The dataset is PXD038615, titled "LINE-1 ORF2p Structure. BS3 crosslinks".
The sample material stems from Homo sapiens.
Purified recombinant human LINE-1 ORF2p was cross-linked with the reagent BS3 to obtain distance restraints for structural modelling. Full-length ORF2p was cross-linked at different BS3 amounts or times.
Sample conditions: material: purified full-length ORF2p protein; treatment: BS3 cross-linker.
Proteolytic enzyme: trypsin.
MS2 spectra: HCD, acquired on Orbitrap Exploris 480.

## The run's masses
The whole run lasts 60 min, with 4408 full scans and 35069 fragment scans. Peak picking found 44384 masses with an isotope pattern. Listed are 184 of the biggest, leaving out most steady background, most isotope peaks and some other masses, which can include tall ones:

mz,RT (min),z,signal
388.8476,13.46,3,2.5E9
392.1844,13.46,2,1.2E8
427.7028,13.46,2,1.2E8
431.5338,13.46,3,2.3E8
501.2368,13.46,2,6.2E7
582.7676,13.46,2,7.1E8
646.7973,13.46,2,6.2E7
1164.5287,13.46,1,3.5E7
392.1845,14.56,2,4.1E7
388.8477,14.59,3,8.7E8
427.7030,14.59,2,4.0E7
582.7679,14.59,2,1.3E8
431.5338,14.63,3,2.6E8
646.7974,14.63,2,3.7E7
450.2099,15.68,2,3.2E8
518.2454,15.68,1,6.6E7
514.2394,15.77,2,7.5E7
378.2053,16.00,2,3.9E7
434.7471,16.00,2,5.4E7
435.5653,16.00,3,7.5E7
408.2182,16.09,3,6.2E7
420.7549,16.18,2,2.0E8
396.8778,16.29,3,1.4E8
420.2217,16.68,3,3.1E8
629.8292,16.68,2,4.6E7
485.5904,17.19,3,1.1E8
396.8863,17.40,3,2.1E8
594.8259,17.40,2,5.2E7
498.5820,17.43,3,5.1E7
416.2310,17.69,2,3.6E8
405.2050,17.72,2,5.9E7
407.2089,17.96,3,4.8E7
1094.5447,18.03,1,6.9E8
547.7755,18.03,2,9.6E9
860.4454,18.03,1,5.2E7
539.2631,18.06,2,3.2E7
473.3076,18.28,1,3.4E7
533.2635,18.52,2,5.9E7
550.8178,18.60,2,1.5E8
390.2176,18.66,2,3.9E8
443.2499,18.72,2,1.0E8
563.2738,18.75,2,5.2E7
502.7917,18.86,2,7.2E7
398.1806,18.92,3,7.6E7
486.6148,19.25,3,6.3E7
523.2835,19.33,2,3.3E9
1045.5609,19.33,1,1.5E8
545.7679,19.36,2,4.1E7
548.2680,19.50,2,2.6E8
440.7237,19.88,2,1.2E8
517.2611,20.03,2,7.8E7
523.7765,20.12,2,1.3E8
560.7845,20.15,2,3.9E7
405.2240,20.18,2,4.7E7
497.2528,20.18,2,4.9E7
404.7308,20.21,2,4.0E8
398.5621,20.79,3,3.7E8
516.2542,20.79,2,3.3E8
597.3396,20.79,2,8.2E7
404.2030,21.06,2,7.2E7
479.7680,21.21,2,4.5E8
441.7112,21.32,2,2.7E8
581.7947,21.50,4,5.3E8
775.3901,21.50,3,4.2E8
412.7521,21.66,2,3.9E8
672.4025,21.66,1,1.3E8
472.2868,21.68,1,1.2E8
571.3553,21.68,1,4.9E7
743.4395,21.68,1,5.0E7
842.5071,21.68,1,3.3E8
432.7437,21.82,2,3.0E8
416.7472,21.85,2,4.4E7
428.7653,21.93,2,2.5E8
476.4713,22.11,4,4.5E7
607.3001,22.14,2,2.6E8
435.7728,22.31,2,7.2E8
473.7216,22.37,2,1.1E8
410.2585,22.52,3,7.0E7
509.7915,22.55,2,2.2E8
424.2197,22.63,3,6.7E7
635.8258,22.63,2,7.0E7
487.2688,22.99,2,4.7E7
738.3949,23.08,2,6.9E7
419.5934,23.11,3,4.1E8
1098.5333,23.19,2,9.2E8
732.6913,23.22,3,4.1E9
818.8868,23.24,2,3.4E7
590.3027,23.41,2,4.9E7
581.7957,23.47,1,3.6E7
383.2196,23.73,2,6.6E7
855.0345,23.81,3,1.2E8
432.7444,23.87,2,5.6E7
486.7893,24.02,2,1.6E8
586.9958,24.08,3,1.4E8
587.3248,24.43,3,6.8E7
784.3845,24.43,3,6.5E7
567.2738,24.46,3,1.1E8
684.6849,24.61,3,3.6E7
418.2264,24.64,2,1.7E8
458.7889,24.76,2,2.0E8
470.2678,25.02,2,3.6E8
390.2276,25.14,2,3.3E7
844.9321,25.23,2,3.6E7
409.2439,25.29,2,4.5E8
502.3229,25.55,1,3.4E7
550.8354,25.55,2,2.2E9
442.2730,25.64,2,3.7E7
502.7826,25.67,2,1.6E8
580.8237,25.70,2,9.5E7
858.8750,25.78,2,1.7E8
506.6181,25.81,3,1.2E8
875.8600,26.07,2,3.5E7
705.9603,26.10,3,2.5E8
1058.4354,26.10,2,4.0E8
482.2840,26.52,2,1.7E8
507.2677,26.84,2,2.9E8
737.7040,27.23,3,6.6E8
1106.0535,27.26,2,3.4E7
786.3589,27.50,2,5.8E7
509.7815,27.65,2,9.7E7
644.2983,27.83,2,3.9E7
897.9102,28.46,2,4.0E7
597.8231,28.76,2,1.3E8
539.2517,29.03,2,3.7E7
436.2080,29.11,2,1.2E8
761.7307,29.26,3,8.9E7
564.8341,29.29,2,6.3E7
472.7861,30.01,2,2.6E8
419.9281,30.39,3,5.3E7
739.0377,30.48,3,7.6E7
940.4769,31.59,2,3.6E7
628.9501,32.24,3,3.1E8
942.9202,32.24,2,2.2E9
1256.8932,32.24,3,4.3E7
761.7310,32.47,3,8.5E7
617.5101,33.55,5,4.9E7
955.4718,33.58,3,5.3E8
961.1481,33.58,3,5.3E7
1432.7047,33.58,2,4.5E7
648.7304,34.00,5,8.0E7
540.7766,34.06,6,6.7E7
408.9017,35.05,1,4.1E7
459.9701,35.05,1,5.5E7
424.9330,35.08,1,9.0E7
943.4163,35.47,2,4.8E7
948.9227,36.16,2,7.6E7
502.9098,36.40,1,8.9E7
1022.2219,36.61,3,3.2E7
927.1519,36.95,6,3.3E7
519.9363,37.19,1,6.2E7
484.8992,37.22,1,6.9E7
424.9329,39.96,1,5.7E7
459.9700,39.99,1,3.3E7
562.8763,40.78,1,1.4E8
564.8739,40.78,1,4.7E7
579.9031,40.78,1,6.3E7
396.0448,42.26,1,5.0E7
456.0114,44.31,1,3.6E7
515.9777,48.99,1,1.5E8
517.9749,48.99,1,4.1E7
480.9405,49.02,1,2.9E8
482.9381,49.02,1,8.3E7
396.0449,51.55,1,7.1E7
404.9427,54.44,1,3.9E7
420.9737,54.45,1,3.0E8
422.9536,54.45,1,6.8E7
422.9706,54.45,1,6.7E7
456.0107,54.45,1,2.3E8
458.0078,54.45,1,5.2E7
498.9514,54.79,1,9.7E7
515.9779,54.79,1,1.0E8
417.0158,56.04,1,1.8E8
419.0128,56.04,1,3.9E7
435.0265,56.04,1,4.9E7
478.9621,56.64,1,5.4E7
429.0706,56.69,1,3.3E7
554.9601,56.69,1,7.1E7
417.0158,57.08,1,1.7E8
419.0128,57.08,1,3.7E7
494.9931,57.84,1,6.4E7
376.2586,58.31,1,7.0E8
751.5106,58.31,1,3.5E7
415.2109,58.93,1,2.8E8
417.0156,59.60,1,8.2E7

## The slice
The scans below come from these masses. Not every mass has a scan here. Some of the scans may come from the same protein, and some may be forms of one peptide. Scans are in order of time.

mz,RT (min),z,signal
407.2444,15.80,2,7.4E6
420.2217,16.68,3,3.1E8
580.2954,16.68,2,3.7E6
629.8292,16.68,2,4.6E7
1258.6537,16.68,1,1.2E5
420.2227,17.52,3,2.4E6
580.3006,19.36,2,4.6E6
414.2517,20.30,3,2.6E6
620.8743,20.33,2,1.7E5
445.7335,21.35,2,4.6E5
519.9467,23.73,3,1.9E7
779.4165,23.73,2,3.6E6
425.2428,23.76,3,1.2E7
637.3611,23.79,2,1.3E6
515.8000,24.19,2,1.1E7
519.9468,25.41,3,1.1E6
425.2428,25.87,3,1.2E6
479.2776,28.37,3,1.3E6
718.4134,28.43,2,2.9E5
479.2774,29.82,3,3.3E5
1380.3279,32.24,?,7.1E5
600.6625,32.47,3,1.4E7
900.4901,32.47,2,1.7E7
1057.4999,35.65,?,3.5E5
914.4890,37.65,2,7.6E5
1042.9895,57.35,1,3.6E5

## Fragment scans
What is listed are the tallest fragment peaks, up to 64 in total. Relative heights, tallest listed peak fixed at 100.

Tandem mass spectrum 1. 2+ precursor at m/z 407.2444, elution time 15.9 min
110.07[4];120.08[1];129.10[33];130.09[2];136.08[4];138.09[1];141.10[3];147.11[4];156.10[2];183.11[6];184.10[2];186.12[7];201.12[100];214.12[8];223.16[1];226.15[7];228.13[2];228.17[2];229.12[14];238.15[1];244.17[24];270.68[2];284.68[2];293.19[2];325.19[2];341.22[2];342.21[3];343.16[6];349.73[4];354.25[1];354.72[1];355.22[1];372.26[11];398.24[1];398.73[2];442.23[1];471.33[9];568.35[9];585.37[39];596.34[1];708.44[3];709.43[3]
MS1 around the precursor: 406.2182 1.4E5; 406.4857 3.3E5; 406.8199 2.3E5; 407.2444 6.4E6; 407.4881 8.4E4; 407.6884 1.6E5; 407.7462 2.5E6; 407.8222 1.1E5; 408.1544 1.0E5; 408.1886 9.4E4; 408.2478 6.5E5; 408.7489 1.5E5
Annotation: {"y1-H2O+": 129.10, "y1-NH3+": 130.09, "y1+": 147.11, "NV-CO internal": 186.12, "a2+": 201.12, "NV internal": 214.12, "y2-H2O+": 226.15, "LN internal": 228.13, "VK internal": 228.17, "b2+": 229.12, "y2+": 244.17, "y5-NH3++": 284.68, "y5++": 293.19, "b6-H2O++": 325.19, "y6-NH3++": 341.22, "NVK internal": 342.21, "b3+": 343.16, "y6++": 349.73, "y3-H2O+": 354.25, "y3+": 372.26, "parent-H2O++": 398.24, "parent-NH3++": 398.73, "b4+": 442.23, "y4+": 471.33, "y5-NH3+": 568.35, "y5+": 585.37}
Possible identities: {"DLNVKPK": "very high"}

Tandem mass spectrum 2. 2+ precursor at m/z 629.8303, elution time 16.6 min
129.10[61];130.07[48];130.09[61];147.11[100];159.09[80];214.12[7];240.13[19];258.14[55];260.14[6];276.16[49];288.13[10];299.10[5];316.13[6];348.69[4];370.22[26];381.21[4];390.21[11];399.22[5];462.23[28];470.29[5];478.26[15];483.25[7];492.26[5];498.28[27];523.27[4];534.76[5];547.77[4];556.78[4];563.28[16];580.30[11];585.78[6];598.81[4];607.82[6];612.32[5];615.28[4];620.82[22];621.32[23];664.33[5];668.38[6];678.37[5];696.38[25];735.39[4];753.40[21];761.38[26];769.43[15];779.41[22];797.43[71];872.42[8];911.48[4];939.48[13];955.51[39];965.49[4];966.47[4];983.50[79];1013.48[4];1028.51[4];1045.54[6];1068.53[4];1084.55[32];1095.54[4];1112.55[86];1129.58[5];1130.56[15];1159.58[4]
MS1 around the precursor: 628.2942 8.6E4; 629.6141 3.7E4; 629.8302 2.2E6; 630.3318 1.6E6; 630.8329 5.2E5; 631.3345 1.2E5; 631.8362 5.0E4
Annotation: {"y1-H2O+": 129.10, "y1-NH3+": 130.09, "y1+": 147.11, "W immonium": 159.09, "b2+": 214.12, "y2-H2O+": 258.14, "TW-CO internal": 260.14, "y2+": 276.16, "TW internal": 288.13, "WE internal": 316.13, "b6++": 348.69, "b3+": 370.22, "b7-H2O++": 390.21, "b7++": 399.22, "y3+": 462.23, "b8-H2O++": 483.25, "b8++": 492.26, "b4+": 498.28, "y8++": 523.27, "b9-H2O++": 547.77, "b9++": 556.78, "y4+": 563.28, "y9++": 580.30, "PTTWE internal": 615.28, "parent-H2O++": 620.82, "parent-H2O++ isotope": 621.32, "y5+": 664.33, "a6+": 668.38, "b6-H2O+": 678.37, "b6+": 696.38, "y6+": 761.38, "a7+": 769.43, "b7-H2O+": 779.41, "b7+": 797.43, "y7-NH3+": 872.42, "a8+": 955.51, "b8-H2O+": 965.49, "b8-NH3+": 966.47, "b8+": 983.50, "y8-NH3+": 1028.51, "y8+": 1045.54, "a9+": 1084.55, "b9+": 1112.55, "y9+": 1159.58}
Possible identities: {"VNRQPTTWEK": "very high"}

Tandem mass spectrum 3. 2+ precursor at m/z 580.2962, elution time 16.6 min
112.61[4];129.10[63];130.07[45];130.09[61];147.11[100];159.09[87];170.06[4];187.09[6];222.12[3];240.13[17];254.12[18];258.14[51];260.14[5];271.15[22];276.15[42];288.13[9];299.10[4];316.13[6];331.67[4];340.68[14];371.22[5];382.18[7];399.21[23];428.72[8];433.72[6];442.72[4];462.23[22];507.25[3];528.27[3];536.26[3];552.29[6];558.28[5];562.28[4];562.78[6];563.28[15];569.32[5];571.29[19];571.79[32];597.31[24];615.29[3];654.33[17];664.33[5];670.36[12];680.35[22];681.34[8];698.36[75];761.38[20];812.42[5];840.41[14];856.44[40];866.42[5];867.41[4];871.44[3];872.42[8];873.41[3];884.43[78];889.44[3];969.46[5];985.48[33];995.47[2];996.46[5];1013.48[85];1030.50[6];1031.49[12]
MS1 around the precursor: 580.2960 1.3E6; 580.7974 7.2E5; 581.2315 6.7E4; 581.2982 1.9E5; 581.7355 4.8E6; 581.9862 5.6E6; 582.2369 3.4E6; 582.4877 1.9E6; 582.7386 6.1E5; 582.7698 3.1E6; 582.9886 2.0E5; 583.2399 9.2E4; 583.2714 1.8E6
Relative to scan 2, the neutral mass is about 99.07 Da lighter. The two peak together, so the shorter may have broken off the longer in the ion source. The peaks in common include scan 2's y1+, y2+, y3+, y4+, y5+ and y6+. Shifted by that mass: that scan's b3+ to 271.15 (b2+ here), b4+ to 399.21 (b3+ here), b6+ to 597.31 (b5+ here), b7+ to 698.36 (b6+ here), b8+ to 884.43 (b7+ here).
Annotation: {"y1-H2O+": 129.10, "y1-NH3+": 130.09, "y1+": 147.11, "W immonium": 159.09, "b2-NH3+": 254.12, "y2-H2O+": 258.14, "TW-CO internal": 260.14, "b2+": 271.15, "y2+": 276.15, "TW internal": 288.13, "WE internal": 316.13, "b6-H2O++": 340.68, "a3+": 371.22, "b3-NH3+": 382.18, "b3+": 399.21, "b7-H2O++": 433.72, "b7++": 442.72, "y3+": 462.23, "b8++": 507.25, "y4+": 563.28, "parent-H2O++": 571.29, "parent-NH3++": 571.79, "b5+": 597.31, "y5+": 664.33, "a6+": 670.36, "b6-H2O+": 680.35, "b6+": 698.36, "y6+": 761.38, "a7+": 856.44, "b7-H2O+": 866.42, "b7-NH3+": 867.41, "y7-NH3+": 872.42, "b7+": 884.43, "y7+": 889.44, "a8+": 985.48, "b8-H2O+": 995.47, "b8-NH3+": 996.46, "b8+": 1013.48}
Possible identities: {"NRQPTTWEK": "very high"}

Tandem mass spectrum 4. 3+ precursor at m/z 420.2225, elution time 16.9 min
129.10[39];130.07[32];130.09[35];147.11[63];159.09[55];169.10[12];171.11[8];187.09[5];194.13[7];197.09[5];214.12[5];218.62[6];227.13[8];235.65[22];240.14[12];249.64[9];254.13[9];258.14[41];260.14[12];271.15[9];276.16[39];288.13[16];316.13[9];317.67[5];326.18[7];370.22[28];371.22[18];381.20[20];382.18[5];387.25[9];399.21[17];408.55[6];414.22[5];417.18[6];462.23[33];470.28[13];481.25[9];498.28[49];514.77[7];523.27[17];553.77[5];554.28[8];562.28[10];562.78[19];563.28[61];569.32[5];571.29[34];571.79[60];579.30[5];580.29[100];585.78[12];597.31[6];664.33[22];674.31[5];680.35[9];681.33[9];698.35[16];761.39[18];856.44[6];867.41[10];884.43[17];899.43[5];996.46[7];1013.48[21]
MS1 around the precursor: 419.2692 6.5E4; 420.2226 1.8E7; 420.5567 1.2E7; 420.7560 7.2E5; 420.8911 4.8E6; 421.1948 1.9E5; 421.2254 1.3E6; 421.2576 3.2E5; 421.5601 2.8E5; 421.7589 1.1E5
The same neutral mass as scan 2, at another charge and at about the same time. The peaks in common include that scan's y1+, y2+, y3+, y4+, y5+, y6+, y8++ and y9++.
Annotation: {"y1-H2O+": 129.10, "y1-NH3+": 130.09, "y1+": 147.11, "W immonium": 159.09, "b2-NH3+": 197.09, "b2+": 214.12, "b4++": 249.64, "y2-H2O+": 258.14, "TW-CO internal": 260.14, "NR internal": 271.15, "y2+": 276.16, "TW internal": 288.13, "WE internal": 316.13, "b3+": 370.22, "y6++": 381.20, "NRQ internal": 399.21, "parent-H2O+++": 414.22, "TWE internal": 417.18, "y3+": 462.23, "a4+": 470.28, "b4-NH3+": 481.25, "b4+": 498.28, "y8-NH3++": 514.77, "y8++": 523.27, "y4+": 563.28, "y9-H2O++": 571.29, "y9-NH3++": 571.79, "y9++": 580.29, "y5+": 664.33, "y6+": 761.39}
Possible identities: {"VNRQPTTWEK": "very high"}

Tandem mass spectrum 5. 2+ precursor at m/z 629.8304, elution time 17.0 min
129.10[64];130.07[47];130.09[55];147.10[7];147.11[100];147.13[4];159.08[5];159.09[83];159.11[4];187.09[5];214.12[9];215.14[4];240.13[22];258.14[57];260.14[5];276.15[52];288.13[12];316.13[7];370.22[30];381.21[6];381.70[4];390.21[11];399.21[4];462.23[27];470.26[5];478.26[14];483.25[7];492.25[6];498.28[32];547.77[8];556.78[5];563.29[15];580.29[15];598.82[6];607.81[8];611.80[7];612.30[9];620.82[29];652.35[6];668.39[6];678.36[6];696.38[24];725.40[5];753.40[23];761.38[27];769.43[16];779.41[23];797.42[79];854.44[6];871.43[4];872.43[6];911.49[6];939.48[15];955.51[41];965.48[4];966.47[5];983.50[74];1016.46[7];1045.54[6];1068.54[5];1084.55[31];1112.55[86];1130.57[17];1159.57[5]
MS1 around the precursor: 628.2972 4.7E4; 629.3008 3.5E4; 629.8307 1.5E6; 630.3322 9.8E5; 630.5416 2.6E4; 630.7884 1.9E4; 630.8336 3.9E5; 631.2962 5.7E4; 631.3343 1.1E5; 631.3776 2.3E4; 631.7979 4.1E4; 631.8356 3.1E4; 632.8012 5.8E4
Same precursor as scan 2 and at about the same time. Shared peaks include scan 2's y1+, y2+, y3+, y4+, y6+, y8+, y9+ and y9++.
Annotation: {"y1-H2O+": 129.10, "y1-NH3+": 130.09, "y1+": 147.11, "W immonium": 159.09, "b2+": 214.12, "y2-H2O+": 258.14, "TW-CO internal": 260.14, "y2+": 276.15, "TW internal": 288.13, "WE internal": 316.13, "b3+": 370.22, "b7-H2O++": 390.21, "b7++": 399.21, "y3+": 462.23, "b8-H2O++": 483.25, "b8++": 492.25, "b4+": 498.28, "b9-H2O++": 547.77, "b9++": 556.78, "y4+": 563.29, "y9++": 580.29, "parent-H2O++": 620.82, "a6+": 668.39, "b6-H2O+": 678.36, "b6+": 696.38, "y6+": 761.38, "a7+": 769.43, "b7-H2O+": 779.41, "b7+": 797.42, "y7-H2O+": 871.43, "a8+": 955.51, "b8-H2O+": 965.48, "b8-NH3+": 966.47, "b8+": 983.50, "y8+": 1045.54, "a9+": 1084.55, "b9+": 1112.55, "y9+": 1159.57}
Possible identities: {"VNRQPTTWEK": "very high"}

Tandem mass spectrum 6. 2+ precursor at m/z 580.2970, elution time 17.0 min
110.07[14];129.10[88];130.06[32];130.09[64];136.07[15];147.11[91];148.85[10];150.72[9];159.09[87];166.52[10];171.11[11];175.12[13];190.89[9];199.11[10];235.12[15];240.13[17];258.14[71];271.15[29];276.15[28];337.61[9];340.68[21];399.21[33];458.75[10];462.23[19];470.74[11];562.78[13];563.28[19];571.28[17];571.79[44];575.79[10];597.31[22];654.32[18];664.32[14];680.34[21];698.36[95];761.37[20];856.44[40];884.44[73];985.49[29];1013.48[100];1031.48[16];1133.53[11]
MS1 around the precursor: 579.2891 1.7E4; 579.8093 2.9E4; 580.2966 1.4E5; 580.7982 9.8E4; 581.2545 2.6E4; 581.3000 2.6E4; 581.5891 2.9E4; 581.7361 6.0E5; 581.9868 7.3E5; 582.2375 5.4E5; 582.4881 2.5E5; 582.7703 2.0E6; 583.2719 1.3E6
Same precursor as scan 3 and at about the same time. The peaks in common include scan 3's b7+, b8+, y1+, y2+, y3+, y4+, y5+ and y6+.
Annotation: {"y1-H2O+": 129.10, "y1-NH3+": 130.09, "y1+": 147.11, "W immonium": 159.09, "PT-CO internal": 171.11, "PT internal": 199.11, "y2-H2O+": 258.14, "b2+": 271.15, "y2+": 276.15, "b6-H2O++": 340.68, "b3+": 399.21, "y3+": 462.23, "y4+": 563.28, "parent-NH3++": 571.79, "b5+": 597.31, "y5+": 664.32, "b6-H2O+": 680.34, "b6+": 698.36, "y6+": 761.37, "a7+": 856.44, "b7+": 884.44, "a8+": 985.49, "b8+": 1013.48}
Possible identities: {"NRQPTTWEK": "very high"}

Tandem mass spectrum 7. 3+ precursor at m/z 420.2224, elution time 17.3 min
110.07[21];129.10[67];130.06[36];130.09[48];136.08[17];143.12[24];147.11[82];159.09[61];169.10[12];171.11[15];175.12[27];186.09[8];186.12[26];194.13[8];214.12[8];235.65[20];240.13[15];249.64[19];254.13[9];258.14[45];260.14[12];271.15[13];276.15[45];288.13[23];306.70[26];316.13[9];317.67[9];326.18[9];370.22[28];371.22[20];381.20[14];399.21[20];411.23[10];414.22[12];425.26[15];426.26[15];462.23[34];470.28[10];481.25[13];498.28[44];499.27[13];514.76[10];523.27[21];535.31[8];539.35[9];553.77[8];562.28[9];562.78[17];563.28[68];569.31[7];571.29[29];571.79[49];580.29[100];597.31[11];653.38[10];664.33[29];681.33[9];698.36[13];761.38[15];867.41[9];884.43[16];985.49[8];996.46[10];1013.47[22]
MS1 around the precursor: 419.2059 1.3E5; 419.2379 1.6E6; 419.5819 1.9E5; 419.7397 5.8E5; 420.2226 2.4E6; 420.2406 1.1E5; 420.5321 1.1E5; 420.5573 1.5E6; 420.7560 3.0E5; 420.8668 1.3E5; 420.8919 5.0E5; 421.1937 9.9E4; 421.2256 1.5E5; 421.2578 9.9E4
Same precursor as scan 4 and at about the same time. Shared peaks include that scan's y2+, y3+, y4+, y5+, y6+, y6++, y8++ and y9++.
Annotation: {"y1-H2O+": 129.10, "y1-NH3+": 130.09, "y1+": 147.11, "W immonium": 159.09, "a2+": 186.12, "b2+": 214.12, "b4++": 249.64, "y2-H2O+": 258.14, "TW-CO internal": 260.14, "NR internal": 271.15, "y2+": 276.15, "TW internal": 288.13, "WE internal": 316.13, "b3+": 370.22, "y6++": 381.20, "NRQ internal": 399.21, "parent-H2O+++": 414.22, "y3+": 462.23, "a4+": 470.28, "b4-NH3+": 481.25, "b4+": 498.28, "y8-NH3++": 514.76, "y8++": 523.27, "y4+": 563.28, "y9-H2O++": 571.29, "y9-NH3++": 571.79, "y9++": 580.29, "y5+": 664.33, "y6+": 761.38}
Possible identities: {"VNRQPTTWEK": "very high"}

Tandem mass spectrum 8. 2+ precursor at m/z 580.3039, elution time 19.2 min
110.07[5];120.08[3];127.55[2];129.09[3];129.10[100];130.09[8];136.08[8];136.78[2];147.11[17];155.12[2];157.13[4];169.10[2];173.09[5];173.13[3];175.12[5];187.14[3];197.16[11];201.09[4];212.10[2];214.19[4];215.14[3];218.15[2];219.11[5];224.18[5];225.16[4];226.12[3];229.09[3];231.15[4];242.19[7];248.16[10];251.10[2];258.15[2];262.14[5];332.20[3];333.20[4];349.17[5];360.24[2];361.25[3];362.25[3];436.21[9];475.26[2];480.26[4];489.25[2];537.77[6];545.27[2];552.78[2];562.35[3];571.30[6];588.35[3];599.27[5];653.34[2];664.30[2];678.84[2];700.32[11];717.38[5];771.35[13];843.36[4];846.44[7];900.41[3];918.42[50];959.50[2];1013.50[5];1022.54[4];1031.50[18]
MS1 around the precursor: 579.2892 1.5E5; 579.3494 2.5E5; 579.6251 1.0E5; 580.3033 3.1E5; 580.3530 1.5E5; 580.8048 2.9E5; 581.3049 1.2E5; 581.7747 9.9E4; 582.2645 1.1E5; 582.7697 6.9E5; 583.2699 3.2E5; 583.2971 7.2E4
Annotation: {"F immonium": 120.08, "y1-H2O+": 129.10, "y1-NH3+": 130.09, "Y immonium": 136.08, "y1+": 147.11, "AT internal": 173.09, "a2+": 214.19, "FA internal": 219.11, "b2-H2O+": 224.18, "b2-NH3+": 225.16, "b2+": 242.19, "YS internal": 251.10, "y2+": 262.14, "IFA internal": 332.20, "y3+": 349.17, "y4+": 436.21, "parent-H2O++": 571.30, "y5+": 599.27, "y6+": 700.32, "y7+": 771.35, "y8-H2O+": 900.41, "y8+": 918.42, "b9+": 1013.50, "y9+": 1031.50}
Possible identities: {"KIFATYSSDK": "very high"}

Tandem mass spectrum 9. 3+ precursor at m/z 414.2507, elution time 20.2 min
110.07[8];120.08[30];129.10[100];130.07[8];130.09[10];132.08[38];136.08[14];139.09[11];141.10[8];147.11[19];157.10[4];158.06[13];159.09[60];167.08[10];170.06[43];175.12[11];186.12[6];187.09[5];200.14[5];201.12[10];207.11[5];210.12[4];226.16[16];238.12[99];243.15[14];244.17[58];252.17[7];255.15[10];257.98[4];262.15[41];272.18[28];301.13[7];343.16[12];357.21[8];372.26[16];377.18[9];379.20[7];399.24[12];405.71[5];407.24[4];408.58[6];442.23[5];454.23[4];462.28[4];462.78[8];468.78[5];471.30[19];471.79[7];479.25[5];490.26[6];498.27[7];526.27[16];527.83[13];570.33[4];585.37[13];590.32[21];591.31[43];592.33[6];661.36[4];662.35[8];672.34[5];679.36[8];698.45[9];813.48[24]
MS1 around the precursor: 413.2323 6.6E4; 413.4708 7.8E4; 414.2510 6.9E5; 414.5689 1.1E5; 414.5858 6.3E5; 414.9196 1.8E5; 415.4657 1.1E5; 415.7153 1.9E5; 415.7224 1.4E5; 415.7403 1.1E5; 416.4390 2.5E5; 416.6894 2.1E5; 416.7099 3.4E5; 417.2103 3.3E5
Against scan 1, this peptide measures about 427.26 Da heavier. Recurring here: scan 1's y1+, y2+, y3+ and y5+.
Annotation: {"y1-H2O+": 129.10, "y1-NH3+": 130.09, "y1+": 147.11, "W immonium": 159.09, "y2-H2O+": 226.16, "y2+": 244.17, "a2+": 272.18, "DLN internal": 343.16, "IKD internal": 357.21, "y3+": 372.26, "y7++": 407.24, "parent-NH3+++": 408.58, "DLNV internal": 442.23, "y8-H2O++": 462.28, "y8-NH3++": 462.78, "y8++": 471.30, "b4-NH3+": 526.27, "y9++": 527.83, "y5+": 585.37, "y6+": 698.45, "y7+": 813.48}
Possible identities: {"WIKDLNVKPK": "very high"}

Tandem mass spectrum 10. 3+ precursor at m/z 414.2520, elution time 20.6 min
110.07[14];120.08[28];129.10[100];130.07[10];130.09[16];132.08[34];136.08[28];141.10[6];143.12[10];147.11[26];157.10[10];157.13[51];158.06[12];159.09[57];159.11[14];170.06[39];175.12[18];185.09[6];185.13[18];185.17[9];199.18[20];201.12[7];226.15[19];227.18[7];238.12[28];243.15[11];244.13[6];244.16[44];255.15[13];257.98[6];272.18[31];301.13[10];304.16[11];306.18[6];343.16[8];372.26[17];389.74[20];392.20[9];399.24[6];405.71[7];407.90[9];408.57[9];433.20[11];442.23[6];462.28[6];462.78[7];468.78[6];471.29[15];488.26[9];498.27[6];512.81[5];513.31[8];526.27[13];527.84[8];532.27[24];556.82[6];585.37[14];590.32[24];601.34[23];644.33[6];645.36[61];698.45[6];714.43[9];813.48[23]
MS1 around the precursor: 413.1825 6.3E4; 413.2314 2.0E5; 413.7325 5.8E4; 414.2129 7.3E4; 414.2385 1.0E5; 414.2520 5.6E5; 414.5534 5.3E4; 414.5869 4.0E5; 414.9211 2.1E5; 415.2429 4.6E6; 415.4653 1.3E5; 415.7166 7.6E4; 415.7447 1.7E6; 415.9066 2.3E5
Same precursor as scan 9 and at about the same time. Recurring here: that scan's y1+, y2+, y3+, y5+, y6+, y7+, y8++ and y9++.
Annotation: {"y1-H2O+": 129.10, "y1-NH3+": 130.09, "y1+": 147.11, "W immonium": 159.09, "y2-H2O+": 226.15, "y2+": 244.16, "a2+": 272.18, "y3+": 372.26, "parent-NH3+++": 408.57, "DLNV internal": 442.23, "y8-H2O++": 462.28, "y8-NH3++": 462.78, "y8++": 471.29, "b4-NH3+": 526.27, "y9++": 527.84, "y5+": 585.37, "y6+": 698.45, "y7+": 813.48}
Possible identities: {"WIKDLNVKPK": "very high"}

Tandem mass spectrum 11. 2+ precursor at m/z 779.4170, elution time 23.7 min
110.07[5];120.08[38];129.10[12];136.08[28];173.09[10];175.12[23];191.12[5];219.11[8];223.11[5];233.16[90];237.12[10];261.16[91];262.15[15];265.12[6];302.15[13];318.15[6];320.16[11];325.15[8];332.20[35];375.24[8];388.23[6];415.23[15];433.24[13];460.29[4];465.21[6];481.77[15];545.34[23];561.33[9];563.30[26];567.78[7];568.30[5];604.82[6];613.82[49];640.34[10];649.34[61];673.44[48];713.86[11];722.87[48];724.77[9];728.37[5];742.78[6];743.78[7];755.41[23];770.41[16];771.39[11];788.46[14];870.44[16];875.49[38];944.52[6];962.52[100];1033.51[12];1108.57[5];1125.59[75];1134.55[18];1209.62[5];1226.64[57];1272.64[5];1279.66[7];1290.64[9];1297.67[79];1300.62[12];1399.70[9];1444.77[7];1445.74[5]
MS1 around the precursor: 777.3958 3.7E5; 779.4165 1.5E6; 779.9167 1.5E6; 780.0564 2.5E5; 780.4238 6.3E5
Annotation: {"F immonium": 120.08, "Y immonium": 136.08, "AT internal": 173.09, "y1+": 175.12, "FA-CO internal": 191.12, "FA internal": 219.11, "a2+": 233.16, "TY-CO internal": 237.12, "b2+": 261.16, "y2+": 262.15, "TY internal": 265.12, "FAT-H2O internal": 302.15, "FAT internal": 320.16, "b3+": 332.20, "b4-H2O+": 415.23, "b4+": 433.24, "y9++": 481.77, "y5+": 545.34, "y10++": 563.30, "y11-H2O++": 604.82, "y11++": 613.82, "b12-NH3++": 640.34, "y12++": 649.34, "y6+": 673.44, "y13-H2O++": 713.86, "y13++": 722.87, "parent-H2O++": 770.41, "y7+": 788.46, "y8+": 875.49, "y9-H2O+": 944.52, "y9+": 962.52, "y10-NH3+": 1108.57, "y10+": 1125.59, "y11+": 1226.64, "b12-NH3+": 1279.66, "y12+": 1297.67}
Possible identities: {"IFATYSSDKGLISR": "very high"}

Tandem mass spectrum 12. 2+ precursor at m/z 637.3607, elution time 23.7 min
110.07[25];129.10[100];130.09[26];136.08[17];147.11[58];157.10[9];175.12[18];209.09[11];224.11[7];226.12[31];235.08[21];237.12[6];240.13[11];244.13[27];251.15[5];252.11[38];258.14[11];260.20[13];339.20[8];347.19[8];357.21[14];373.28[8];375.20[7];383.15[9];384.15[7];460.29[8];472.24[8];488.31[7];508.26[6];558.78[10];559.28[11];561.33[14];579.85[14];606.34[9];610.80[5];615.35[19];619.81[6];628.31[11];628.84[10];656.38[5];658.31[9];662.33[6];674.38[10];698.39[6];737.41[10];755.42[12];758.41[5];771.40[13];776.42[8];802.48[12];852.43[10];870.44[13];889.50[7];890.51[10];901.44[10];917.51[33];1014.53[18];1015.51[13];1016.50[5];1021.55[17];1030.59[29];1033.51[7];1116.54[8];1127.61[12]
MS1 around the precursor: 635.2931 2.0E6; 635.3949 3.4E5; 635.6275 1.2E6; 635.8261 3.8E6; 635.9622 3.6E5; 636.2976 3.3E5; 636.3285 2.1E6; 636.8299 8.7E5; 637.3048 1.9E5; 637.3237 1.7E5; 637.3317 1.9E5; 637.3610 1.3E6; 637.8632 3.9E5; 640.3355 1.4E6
Annotation: {"y1-H2O+": 129.10, "y1-NH3+": 130.09, "y1+": 147.11, "b2-H2O+": 226.12, "b2+": 244.13, "y2+": 260.20, "b3-H2O+": 339.20, "b3+": 357.21, "y3+": 373.28, "b4+": 472.24, "y4+": 488.31, "y9++": 579.85, "parent-NH3++": 628.84, "y5-H2O+": 656.38, "y5+": 674.38, "y6+": 802.48, "b7+": 901.44, "y7+": 917.51, "b8+": 1014.53, "y8+": 1030.59, "b9+": 1127.61}
Possible identities: {"DKIDKWDLIK": "very high"}

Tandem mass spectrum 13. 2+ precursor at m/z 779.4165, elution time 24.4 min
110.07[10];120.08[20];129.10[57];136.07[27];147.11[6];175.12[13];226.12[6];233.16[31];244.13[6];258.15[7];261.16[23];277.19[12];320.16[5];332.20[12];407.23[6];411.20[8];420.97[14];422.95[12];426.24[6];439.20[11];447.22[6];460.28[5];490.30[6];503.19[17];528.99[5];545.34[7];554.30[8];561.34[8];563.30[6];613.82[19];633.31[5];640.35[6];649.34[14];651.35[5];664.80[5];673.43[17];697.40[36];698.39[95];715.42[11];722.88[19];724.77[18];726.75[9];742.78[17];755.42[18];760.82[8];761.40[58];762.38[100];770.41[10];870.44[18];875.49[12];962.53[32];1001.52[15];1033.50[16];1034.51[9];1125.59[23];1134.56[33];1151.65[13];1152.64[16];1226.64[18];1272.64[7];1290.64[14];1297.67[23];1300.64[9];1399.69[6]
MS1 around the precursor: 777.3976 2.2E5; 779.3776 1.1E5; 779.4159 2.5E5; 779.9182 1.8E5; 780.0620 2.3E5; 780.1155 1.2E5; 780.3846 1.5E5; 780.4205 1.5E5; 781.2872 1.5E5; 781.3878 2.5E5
Same precursor as scan 11. The peaks in common include scan 11's y9+, y10+, y10++, y11+, y11++, y12+, y12++ and y13++.
Annotation: {"F immonium": 120.08, "Y immonium": 136.07, "y1+": 175.12, "a2+": 233.16, "b2+": 261.16, "FAT internal": 320.16, "b3+": 332.20, "y5+": 545.34, "y10++": 563.30, "y11++": 613.82, "y12++": 649.34, "y6+": 673.43, "y13++": 722.88, "parent-H2O++": 770.41, "y8+": 875.49, "y9+": 962.53, "y10+": 1125.59, "y11+": 1226.64, "y12+": 1297.67}
Possible identities: {"IFATYSSDKGLISR": "very high"}

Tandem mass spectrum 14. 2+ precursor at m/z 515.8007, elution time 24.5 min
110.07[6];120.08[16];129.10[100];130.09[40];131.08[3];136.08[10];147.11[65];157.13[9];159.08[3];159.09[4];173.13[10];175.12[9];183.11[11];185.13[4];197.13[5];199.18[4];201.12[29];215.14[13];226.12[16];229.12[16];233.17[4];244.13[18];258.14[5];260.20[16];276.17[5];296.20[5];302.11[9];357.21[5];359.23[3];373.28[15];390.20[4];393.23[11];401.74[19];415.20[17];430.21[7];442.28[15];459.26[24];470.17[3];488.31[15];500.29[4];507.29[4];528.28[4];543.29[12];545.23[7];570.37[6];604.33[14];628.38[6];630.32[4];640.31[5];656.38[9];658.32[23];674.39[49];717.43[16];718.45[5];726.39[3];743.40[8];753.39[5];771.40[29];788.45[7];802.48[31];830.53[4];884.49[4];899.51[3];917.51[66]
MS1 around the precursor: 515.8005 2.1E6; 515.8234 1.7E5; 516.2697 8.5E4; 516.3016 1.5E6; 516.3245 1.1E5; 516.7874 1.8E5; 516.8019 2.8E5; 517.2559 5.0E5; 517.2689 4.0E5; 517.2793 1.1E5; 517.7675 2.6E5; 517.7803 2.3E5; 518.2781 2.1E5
Relative to scan 12, this peptide measures about 243.12 Da lighter. Recurring here: that scan's y1+, y2+, y3+, y4+, y5+, y6+ and y7+. Moved by the same mass: that scan's b4+ to 229.12 (b2+ here), b7+ to 658.32 (b5+ here), b8+ to 771.40 (b6+ here), b9+ to 884.49 (b7+ here).
Annotation: {"y1-H2O+": 129.10, "y1-NH3+": 130.09, "y1+": 147.11, "W immonium": 159.09, "a2+": 201.12, "b2+": 229.12, "DK internal": 244.13, "y2+": 260.20, "WD internal": 302.11, "b3+": 357.21, "y3+": 373.28, "y6-NH3++": 393.23, "y6++": 401.74, "WDL internal": 415.20, "DKW internal": 430.21, "y7++": 459.26, "y4+": 488.31, "parent-NH3++": 507.29, "WDLI internal": 528.28, "b4+": 543.29, "a5+": 630.32, "b5-H2O+": 640.31, "y5-H2O+": 656.38, "b5+": 658.32, "y5+": 674.39, "b6-H2O+": 753.39, "b6+": 771.40, "y6+": 802.48, "b7+": 884.49, "y7-H2O+": 899.51, "y7+": 917.51}
Possible identities: {"IDKWDLIK": "very high"}

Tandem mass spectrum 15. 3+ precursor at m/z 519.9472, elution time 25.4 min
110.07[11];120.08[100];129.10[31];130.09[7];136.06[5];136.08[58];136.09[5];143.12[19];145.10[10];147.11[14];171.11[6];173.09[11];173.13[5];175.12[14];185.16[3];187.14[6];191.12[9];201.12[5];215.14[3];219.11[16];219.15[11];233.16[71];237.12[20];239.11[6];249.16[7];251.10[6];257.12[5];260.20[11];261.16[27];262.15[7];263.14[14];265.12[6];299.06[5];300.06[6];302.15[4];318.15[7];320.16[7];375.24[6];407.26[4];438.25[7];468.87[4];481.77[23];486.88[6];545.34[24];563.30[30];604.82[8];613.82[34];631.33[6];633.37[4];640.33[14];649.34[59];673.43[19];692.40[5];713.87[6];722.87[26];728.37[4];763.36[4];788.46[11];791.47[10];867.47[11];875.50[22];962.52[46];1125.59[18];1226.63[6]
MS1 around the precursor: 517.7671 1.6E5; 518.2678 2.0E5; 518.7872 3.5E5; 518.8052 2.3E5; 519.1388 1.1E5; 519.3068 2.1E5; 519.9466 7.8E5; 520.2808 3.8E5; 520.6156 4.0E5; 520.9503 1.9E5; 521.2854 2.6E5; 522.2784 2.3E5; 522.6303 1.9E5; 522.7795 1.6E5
The same neutral mass as scan 11, in a different charge state, but 2 min later. The peaks in common include scan 11's y9+, y9++, y10+, y10++, y11+, y11++, y12++ and y13++.
Annotation: {"F immonium": 120.08, "Y immonium": 136.08, "GL-CO internal": 143.12, "AT-CO internal": 145.10, "GL internal": 171.11, "AT internal": 173.09, "IS-CO internal": 173.13, "y1+": 175.12, "FA-CO internal": 191.12, "IS internal": 201.12, "FA internal": 219.11, "a2+": 233.16, "TY-CO internal": 237.12, "YS internal": 251.10, "b2+": 261.16, "y2+": 262.15, "TY internal": 265.12, "FAT-H2O internal": 302.15, "FAT internal": 320.16, "y3+": 375.24, "y8++": 438.25, "y9++": 481.77, "y5+": 545.34, "y10++": 563.30, "y11-H2O++": 604.82, "y11++": 613.82, "b12-NH3++": 640.33, "y12++": 649.34, "y6+": 673.43, "y13-H2O++": 713.87, "y13++": 722.87, "y7+": 788.46, "y8+": 875.50, "y9+": 962.52, "y10+": 1125.59, "y11+": 1226.63}
Possible identities: {"IFATYSSDKGLISR": "very high"}

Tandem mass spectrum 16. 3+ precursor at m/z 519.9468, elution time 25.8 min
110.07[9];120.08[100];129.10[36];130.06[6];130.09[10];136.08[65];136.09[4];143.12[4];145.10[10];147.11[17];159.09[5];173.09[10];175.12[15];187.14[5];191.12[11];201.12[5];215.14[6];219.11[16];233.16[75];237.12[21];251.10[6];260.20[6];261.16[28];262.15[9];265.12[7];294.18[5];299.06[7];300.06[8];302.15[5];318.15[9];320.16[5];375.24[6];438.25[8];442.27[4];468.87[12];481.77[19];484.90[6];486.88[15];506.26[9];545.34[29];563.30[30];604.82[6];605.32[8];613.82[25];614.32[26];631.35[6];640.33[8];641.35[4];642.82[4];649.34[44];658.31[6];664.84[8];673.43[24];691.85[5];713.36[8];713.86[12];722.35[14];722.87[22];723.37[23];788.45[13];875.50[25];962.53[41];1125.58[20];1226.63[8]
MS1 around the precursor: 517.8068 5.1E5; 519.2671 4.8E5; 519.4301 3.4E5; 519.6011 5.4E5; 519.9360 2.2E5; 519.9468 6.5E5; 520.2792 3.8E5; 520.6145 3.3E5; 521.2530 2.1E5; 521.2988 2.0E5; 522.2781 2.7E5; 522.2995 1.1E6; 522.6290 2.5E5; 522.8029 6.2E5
The same neutral mass as scan 13, in a different charge state. The peaks in common include scan 13's y8+, y9+, y10+, y10++, y11+, y11++, y12++ and y13++.
Annotation: {"F immonium": 120.08, "Y immonium": 136.08, "AT-CO internal": 145.10, "AT internal": 173.09, "y1+": 175.12, "FA-CO internal": 191.12, "IS internal": 201.12, "FA internal": 219.11, "a2+": 233.16, "TY-CO internal": 237.12, "YS internal": 251.10, "b2+": 261.16, "y2+": 262.15, "TY internal": 265.12, "y3+": 375.24, "y8++": 438.25, "y9++": 481.77, "y5+": 545.34, "y10++": 563.30, "y11-H2O++": 604.82, "y11-NH3++": 605.32, "y11++": 613.82, "y11++ isotope": 614.32, "b12-NH3++": 640.33, "y12++": 649.34, "y6+": 673.43, "y13-H2O++": 713.86, "y13++": 722.87, "y13++ isotope": 723.37, "y7+": 788.45, "y8+": 875.50, "y9+": 962.53, "y10+": 1125.58, "y11+": 1226.63}
Possible identities: {"IFATYSSDKGLISR": "very high"}

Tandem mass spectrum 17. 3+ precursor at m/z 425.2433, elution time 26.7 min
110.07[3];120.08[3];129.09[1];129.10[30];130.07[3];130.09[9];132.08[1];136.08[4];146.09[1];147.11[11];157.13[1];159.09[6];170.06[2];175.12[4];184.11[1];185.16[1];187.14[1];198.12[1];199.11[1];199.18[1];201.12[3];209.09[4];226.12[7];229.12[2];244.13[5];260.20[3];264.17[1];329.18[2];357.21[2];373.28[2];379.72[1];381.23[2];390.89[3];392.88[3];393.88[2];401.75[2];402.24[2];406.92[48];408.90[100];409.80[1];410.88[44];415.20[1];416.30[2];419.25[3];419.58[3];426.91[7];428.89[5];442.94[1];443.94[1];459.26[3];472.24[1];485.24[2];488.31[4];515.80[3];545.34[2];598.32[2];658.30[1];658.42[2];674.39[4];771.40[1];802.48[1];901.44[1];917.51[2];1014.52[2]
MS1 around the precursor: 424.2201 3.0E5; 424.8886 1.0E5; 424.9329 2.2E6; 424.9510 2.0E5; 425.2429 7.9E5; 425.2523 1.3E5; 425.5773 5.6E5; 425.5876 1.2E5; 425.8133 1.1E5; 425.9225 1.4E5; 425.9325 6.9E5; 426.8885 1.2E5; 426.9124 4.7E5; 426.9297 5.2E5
The same neutral mass as scan 12, in a different charge state, but 3 min later. Recurring here: that scan's b8+, y1+, y2+, y3+, y4+, y5+, y6+ and y7+.
Annotation: {"y1-H2O+": 129.10, "y1-NH3+": 130.09, "y1+": 147.11, "W immonium": 159.09, "y3++": 187.14, "b2-H2O+": 226.12, "b2+": 244.13, "y2+": 260.20, "y5-NH3++": 329.18, "b3+": 357.21, "y3+": 373.28, "y6++": 401.75, "y6++ isotope": 402.24, "parent-NH3+++": 419.58, "y7++": 459.26, "b4+": 472.24, "y4+": 488.31, "y8++": 515.80, "y5+": 674.39, "y6+": 802.48, "b7+": 901.44, "y7+": 917.51, "b8+": 1014.52}
Possible identities: {"DKIDKWDLIK": "very high"}

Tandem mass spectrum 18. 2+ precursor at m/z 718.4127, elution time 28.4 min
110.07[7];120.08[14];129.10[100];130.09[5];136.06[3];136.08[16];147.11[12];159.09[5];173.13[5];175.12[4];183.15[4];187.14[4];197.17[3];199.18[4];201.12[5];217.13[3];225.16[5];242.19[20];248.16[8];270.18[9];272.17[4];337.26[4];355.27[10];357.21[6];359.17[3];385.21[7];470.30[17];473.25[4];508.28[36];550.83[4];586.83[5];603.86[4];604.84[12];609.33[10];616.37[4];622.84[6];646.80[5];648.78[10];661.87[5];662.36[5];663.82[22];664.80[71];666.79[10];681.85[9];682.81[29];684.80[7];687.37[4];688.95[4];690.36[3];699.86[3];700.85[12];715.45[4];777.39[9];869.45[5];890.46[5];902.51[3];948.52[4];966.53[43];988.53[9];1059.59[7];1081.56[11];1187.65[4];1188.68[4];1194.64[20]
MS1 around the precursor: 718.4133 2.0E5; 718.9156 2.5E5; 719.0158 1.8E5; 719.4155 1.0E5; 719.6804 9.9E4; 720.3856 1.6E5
Annotation: {"F immonium": 120.08, "y1-H2O+": 129.10, "y1-NH3+": 130.09, "Y immonium": 136.08, "y1+": 147.11, "b2-NH3+": 225.16, "b2+": 242.19, "y2+": 248.16, "b3-H2O+": 337.26, "b3+": 355.27, "KLD internal": 357.21, "b4+": 470.30, "y4+": 508.28, "y5+": 609.33, "y11++": 661.87, "y8-H2O+": 948.52, "y8+": 966.53, "y9+": 1081.56, "b10+": 1188.68, "y10+": 1194.64}
Possible identities: {"LKLDPFLTPYTK": "very high"}

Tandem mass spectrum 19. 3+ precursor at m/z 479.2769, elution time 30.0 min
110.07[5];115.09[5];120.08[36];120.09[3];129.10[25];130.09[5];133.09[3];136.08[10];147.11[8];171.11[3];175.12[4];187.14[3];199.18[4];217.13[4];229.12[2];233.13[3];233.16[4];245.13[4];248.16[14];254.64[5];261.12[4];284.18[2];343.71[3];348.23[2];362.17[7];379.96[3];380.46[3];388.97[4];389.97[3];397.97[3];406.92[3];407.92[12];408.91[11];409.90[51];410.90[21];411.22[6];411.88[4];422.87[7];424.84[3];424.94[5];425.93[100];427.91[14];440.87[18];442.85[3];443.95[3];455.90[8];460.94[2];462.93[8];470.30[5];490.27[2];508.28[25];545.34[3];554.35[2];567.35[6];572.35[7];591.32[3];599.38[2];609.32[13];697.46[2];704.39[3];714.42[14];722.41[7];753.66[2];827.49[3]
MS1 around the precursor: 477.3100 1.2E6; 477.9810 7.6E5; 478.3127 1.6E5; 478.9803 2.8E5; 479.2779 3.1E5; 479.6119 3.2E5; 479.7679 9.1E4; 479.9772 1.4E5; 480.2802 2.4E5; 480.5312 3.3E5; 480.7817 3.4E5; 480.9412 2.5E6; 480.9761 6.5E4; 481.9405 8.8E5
Same neutral mass as scan 18, in a different charge state, but 2 min later. The peaks in common include scan 18's b4+, y1+, y2+, y4+ and y5+.
Annotation: {"F immonium": 120.08, "y1-H2O+": 129.10, "y1-NH3+": 130.09, "Y immonium": 136.08, "y1+": 147.11, "y2+": 248.16, "y4++": 254.64, "b5++": 284.18, "TPY internal": 362.17, "y3+": 411.22, "b4+": 470.30, "y4-H2O+": 490.27, "y4+": 508.28, "b5+": 567.35, "y5-H2O+": 591.32, "y5+": 609.32, "y6-H2O+": 704.39, "b6+": 714.42, "y6+": 722.41, "b7+": 827.49}
Possible identities: {"LKLDPFLTPYTK": "very high"}

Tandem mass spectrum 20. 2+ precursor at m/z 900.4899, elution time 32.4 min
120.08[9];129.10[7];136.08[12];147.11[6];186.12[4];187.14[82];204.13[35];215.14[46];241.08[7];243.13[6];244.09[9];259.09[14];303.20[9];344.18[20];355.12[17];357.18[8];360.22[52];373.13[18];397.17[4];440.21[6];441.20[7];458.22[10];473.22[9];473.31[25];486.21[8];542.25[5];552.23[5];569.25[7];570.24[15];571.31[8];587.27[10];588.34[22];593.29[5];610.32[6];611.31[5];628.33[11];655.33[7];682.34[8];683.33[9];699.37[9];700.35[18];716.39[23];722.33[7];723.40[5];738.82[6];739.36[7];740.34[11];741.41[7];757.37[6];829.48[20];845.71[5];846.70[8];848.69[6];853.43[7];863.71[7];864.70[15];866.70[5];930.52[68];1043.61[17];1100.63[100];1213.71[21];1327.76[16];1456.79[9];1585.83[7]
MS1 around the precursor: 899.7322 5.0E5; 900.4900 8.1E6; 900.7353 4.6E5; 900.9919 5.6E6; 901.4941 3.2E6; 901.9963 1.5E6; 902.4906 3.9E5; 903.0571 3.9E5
Annotation: {"y1-H2O+": 129.10, "y1+": 147.11, "y2-H2O+": 186.12, "a2+": 187.14, "y2+": 204.13, "b2+": 215.14, "EE-H2O internal": 241.08, "LE internal": 243.13, "EN internal": 244.09, "EE internal": 259.09, "y3+": 303.20, "b3+": 344.18, "EEN-H2O internal": 355.12, "ENL internal": 357.18, "y4+": 360.22, "EEN internal": 373.13, "TIQD internal": 458.22, "b4+": 473.22, "y5+": 473.31, "LEEN internal": 486.21, "b5-H2O+": 569.25, "b5-NH3+": 570.24, "y6-NH3+": 571.31, "b5+": 587.27, "y6+": 588.34, "b6-H2O+": 682.34, "b6-NH3+": 683.33, "y7-NH3+": 699.37, "b6+": 700.35, "y7+": 716.39, "b7-H2O+": 739.36, "b7-NH3+": 740.34, "b7+": 757.37, "y8+": 829.48, "b8-NH3+": 853.43, "y9+": 930.52, "y10+": 1043.61, "y11+": 1100.63, "y12+": 1213.71, "y13+": 1327.76, "y14+": 1456.79, "y15+": 1585.83}
Possible identities: {"TLEENLGITIQDIGVGK": "very high"}

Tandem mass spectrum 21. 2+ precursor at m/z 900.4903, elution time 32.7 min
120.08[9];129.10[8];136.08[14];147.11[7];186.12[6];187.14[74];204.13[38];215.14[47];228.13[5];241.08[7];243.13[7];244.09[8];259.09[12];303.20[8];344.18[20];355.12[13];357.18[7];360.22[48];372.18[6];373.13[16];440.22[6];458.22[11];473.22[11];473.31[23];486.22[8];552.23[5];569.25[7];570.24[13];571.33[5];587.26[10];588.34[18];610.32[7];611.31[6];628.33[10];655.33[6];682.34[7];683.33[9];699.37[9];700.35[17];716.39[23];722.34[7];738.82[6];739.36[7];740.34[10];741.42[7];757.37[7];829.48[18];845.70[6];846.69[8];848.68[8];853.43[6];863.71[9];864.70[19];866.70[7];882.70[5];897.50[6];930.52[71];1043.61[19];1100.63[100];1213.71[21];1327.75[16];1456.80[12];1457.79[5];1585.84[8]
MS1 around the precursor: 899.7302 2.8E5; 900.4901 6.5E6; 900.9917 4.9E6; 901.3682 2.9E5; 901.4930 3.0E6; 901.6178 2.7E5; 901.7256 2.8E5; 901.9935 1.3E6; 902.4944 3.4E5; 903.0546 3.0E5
Same precursor as scan 20 and at about the same time. Shared peaks include that scan's y8+, y9+, y10+, y11+, y12+, y13+, y14+ and y15+.
Annotation: {"y1-H2O+": 129.10, "y1+": 147.11, "y2-H2O+": 186.12, "a2+": 187.14, "y2+": 204.13, "b2+": 215.14, "NL internal": 228.13, "EE-H2O internal": 241.08, "LE internal": 243.13, "EN internal": 244.09, "EE internal": 259.09, "y3+": 303.20, "b3+": 344.18, "EEN-H2O internal": 355.12, "ENL internal": 357.18, "y4+": 360.22, "LEE internal": 372.18, "EEN internal": 373.13, "TIQD internal": 458.22, "b4+": 473.22, "y5+": 473.31, "LEEN internal": 486.22, "b5-H2O+": 569.25, "b5-NH3+": 570.24, "b5+": 587.26, "y6+": 588.34, "b6-H2O+": 682.34, "b6-NH3+": 683.33, "y7-NH3+": 699.37, "b6+": 700.35, "y7+": 716.39, "b7-H2O+": 739.36, "b7-NH3+": 740.34, "b7+": 757.37, "y8+": 829.48, "b8-NH3+": 853.43, "y9+": 930.52, "y10+": 1043.61, "y11+": 1100.63, "y12+": 1213.71, "y13+": 1327.75, "y14+": 1456.80, "y15+": 1585.84}
Possible identities: {"TLEENLGITIQDIGVGK": "very high"}

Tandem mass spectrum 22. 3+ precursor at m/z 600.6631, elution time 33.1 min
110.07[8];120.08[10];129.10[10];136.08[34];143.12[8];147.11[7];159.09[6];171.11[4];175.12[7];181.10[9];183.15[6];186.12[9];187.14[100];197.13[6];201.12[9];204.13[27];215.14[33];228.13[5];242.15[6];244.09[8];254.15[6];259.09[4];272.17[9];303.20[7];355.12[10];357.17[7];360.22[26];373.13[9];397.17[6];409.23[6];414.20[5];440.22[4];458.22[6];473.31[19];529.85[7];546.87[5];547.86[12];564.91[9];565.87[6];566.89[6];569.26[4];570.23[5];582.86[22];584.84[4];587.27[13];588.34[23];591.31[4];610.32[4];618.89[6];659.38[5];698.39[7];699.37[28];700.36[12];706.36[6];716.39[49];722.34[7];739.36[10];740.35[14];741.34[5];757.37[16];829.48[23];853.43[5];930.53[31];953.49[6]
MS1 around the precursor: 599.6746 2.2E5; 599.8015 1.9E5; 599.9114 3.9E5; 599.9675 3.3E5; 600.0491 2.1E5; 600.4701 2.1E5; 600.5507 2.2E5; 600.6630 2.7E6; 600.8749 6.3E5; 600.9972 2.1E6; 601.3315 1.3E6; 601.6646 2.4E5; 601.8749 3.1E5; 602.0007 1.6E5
Same neutral mass as scan 21, at another charge and at about the same time. Recurring here: that scan's y2+, y3+, y4+, y5+, y6+, y7+, y8+ and y9+.
Annotation: {"y1-H2O+": 129.10, "LG-CO internal": 143.12, "y1+": 147.11, "LG internal": 171.11, "y2-H2O+": 186.12, "a2+": 187.14, "b2-H2O+": 197.13, "y2+": 204.13, "b2+": 215.14, "NL internal": 228.13, "IQ internal": 242.15, "EN internal": 244.09, "EE internal": 259.09, "y3+": 303.20, "EEN-H2O internal": 355.12, "ENL internal": 357.17, "y4+": 360.22, "EEN internal": 373.13, "ENLG internal": 414.20, "TIQD internal": 458.22, "y5+": 473.31, "b5-H2O+": 569.26, "b5+": 587.27, "y6+": 588.34, "y7-H2O+": 698.39, "y7-NH3+": 699.37, "y7+": 716.39, "b7-H2O+": 739.36, "b7-NH3+": 740.35, "b7+": 757.37, "y8+": 829.48, "b8-NH3+": 853.43, "y9+": 930.53, "b9-H2O+": 953.49}
Possible identities: {"TLEENLGITIQDIGVGK": "very high"}

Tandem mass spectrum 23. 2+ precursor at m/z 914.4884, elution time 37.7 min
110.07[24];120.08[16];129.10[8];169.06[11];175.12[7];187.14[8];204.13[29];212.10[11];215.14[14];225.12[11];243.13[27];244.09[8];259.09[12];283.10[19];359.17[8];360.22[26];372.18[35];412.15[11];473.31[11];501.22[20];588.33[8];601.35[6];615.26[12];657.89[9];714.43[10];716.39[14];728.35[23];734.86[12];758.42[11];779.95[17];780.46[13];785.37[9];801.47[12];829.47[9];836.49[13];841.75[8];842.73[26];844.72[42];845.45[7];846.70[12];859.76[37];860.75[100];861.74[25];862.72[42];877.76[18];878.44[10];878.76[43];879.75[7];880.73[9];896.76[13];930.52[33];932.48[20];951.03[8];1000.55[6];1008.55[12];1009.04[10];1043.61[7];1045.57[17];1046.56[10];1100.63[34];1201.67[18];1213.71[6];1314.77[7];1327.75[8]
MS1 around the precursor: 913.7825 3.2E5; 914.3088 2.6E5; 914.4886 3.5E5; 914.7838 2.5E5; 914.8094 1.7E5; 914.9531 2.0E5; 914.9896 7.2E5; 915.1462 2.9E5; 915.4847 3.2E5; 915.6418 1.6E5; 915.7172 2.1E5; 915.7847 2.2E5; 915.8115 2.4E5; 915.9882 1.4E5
Relative to scan 22, the neutral mass is about 27.99 Da heavier. Shared peaks include scan 22's y2+, y4+, y5+, y6+, y7+, y8+ and y9+. Shifted by that mass: scan 22's b2+ to 243.13, b5+ to 615.26, b7+ to 785.37.
Annotation: {"y1-H2O+": 129.10, "y2+": 204.13, "a2+": 215.14, "b2-H2O+": 225.12, "b2+": 243.13, "y4+": 360.22, "b3+": 372.18, "y5+": 473.31, "b4+": 501.22, "y6+": 588.33, "b5+": 615.26, "y7+": 716.39, "b6+": 728.35, "b7+": 785.37, "y8+": 829.47, "y9+": 930.52, "y10+": 1043.61, "y11+": 1100.63, "y12+": 1213.71, "y13+": 1327.75}
Possible identities: {"[Formyl]-TLEENLGITIQDIGVGK": "high"}

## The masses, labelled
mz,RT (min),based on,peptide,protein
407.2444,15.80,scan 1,DLNVKPK,LINE-1 retrotransposable element ORF2 protein (O00370)
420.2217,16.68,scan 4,VNRQPTTWEK,LINE-1 retrotransposable element ORF2 protein (O00370)
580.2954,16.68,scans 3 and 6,NRQPTTWEK,LINE-1 retrotransposable element ORF2 protein (O00370)
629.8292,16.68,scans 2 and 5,VNRQPTTWEK,LINE-1 retrotransposable element ORF2 protein (O00370)
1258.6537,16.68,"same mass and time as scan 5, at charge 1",VNRQPTTWEK,LINE-1 retrotransposable element ORF2 protein (O00370)
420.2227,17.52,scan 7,VNRQPTTWEK,LINE-1 retrotransposable element ORF2 protein (O00370)
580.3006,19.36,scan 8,KIFATYSSDK,LINE-1 retrotransposable element ORF2 protein (O00370)
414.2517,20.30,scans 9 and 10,WIKDLNVKPK,LINE-1 retrotransposable element ORF2 protein (O00370)
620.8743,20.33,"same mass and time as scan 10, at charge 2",WIKDLNVKPK,LINE-1 retrotransposable element ORF2 protein (O00370)
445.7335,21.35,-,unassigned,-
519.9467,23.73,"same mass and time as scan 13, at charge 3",IFATYSSDKGLISR,LINE-1 retrotransposable element ORF2 protein (O00370)
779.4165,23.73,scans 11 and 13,IFATYSSDKGLISR,LINE-1 retrotransposable element ORF2 protein (O00370)
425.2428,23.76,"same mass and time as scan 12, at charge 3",DKIDKWDLIK,LINE-1 retrotransposable element ORF2 protein (O00370)
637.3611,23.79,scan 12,DKIDKWDLIK,LINE-1 retrotransposable element ORF2 protein (O00370)
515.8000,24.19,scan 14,IDKWDLIK,LINE-1 retrotransposable element ORF2 protein (O00370)
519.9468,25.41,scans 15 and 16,IFATYSSDKGLISR,LINE-1 retrotransposable element ORF2 protein (O00370)
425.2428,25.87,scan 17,DKIDKWDLIK,LINE-1 retrotransposable element ORF2 protein (O00370)
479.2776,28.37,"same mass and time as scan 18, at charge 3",LKLDPFLTPYTK,LINE-1 retrotransposable element ORF2 protein (O00370)
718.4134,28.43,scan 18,LKLDPFLTPYTK,LINE-1 retrotransposable element ORF2 protein (O00370)
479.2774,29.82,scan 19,LKLDPFLTPYTK,LINE-1 retrotransposable element ORF2 protein (O00370)
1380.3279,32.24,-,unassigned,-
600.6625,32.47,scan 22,TLEENLGITIQDIGVGK,LINE-1 retrotransposable element ORF2 protein (O00370)
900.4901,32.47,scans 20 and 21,TLEENLGITIQDIGVGK,LINE-1 retrotransposable element ORF2 protein (O00370)
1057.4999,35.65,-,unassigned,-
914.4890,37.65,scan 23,[Formyl]-TLEENLGITIQDIGVGK,LINE-1 retrotransposable element ORF2 protein (O00370)
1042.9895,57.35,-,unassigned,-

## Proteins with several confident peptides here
- Scans 1, 2, 3, 4, 5, 6, 7, 8, 9, 10, 11, 12, 13, 14, 15, 16, 17, 18, 19, 20, 21, 22 and 23: 10 peptides of LINE-1 retrotransposable element ORF2 protein (O00370). These scans cover residues 947-958, 963-972, 976-992, 1006-1015 and 1029-1052 of its 1275 residues.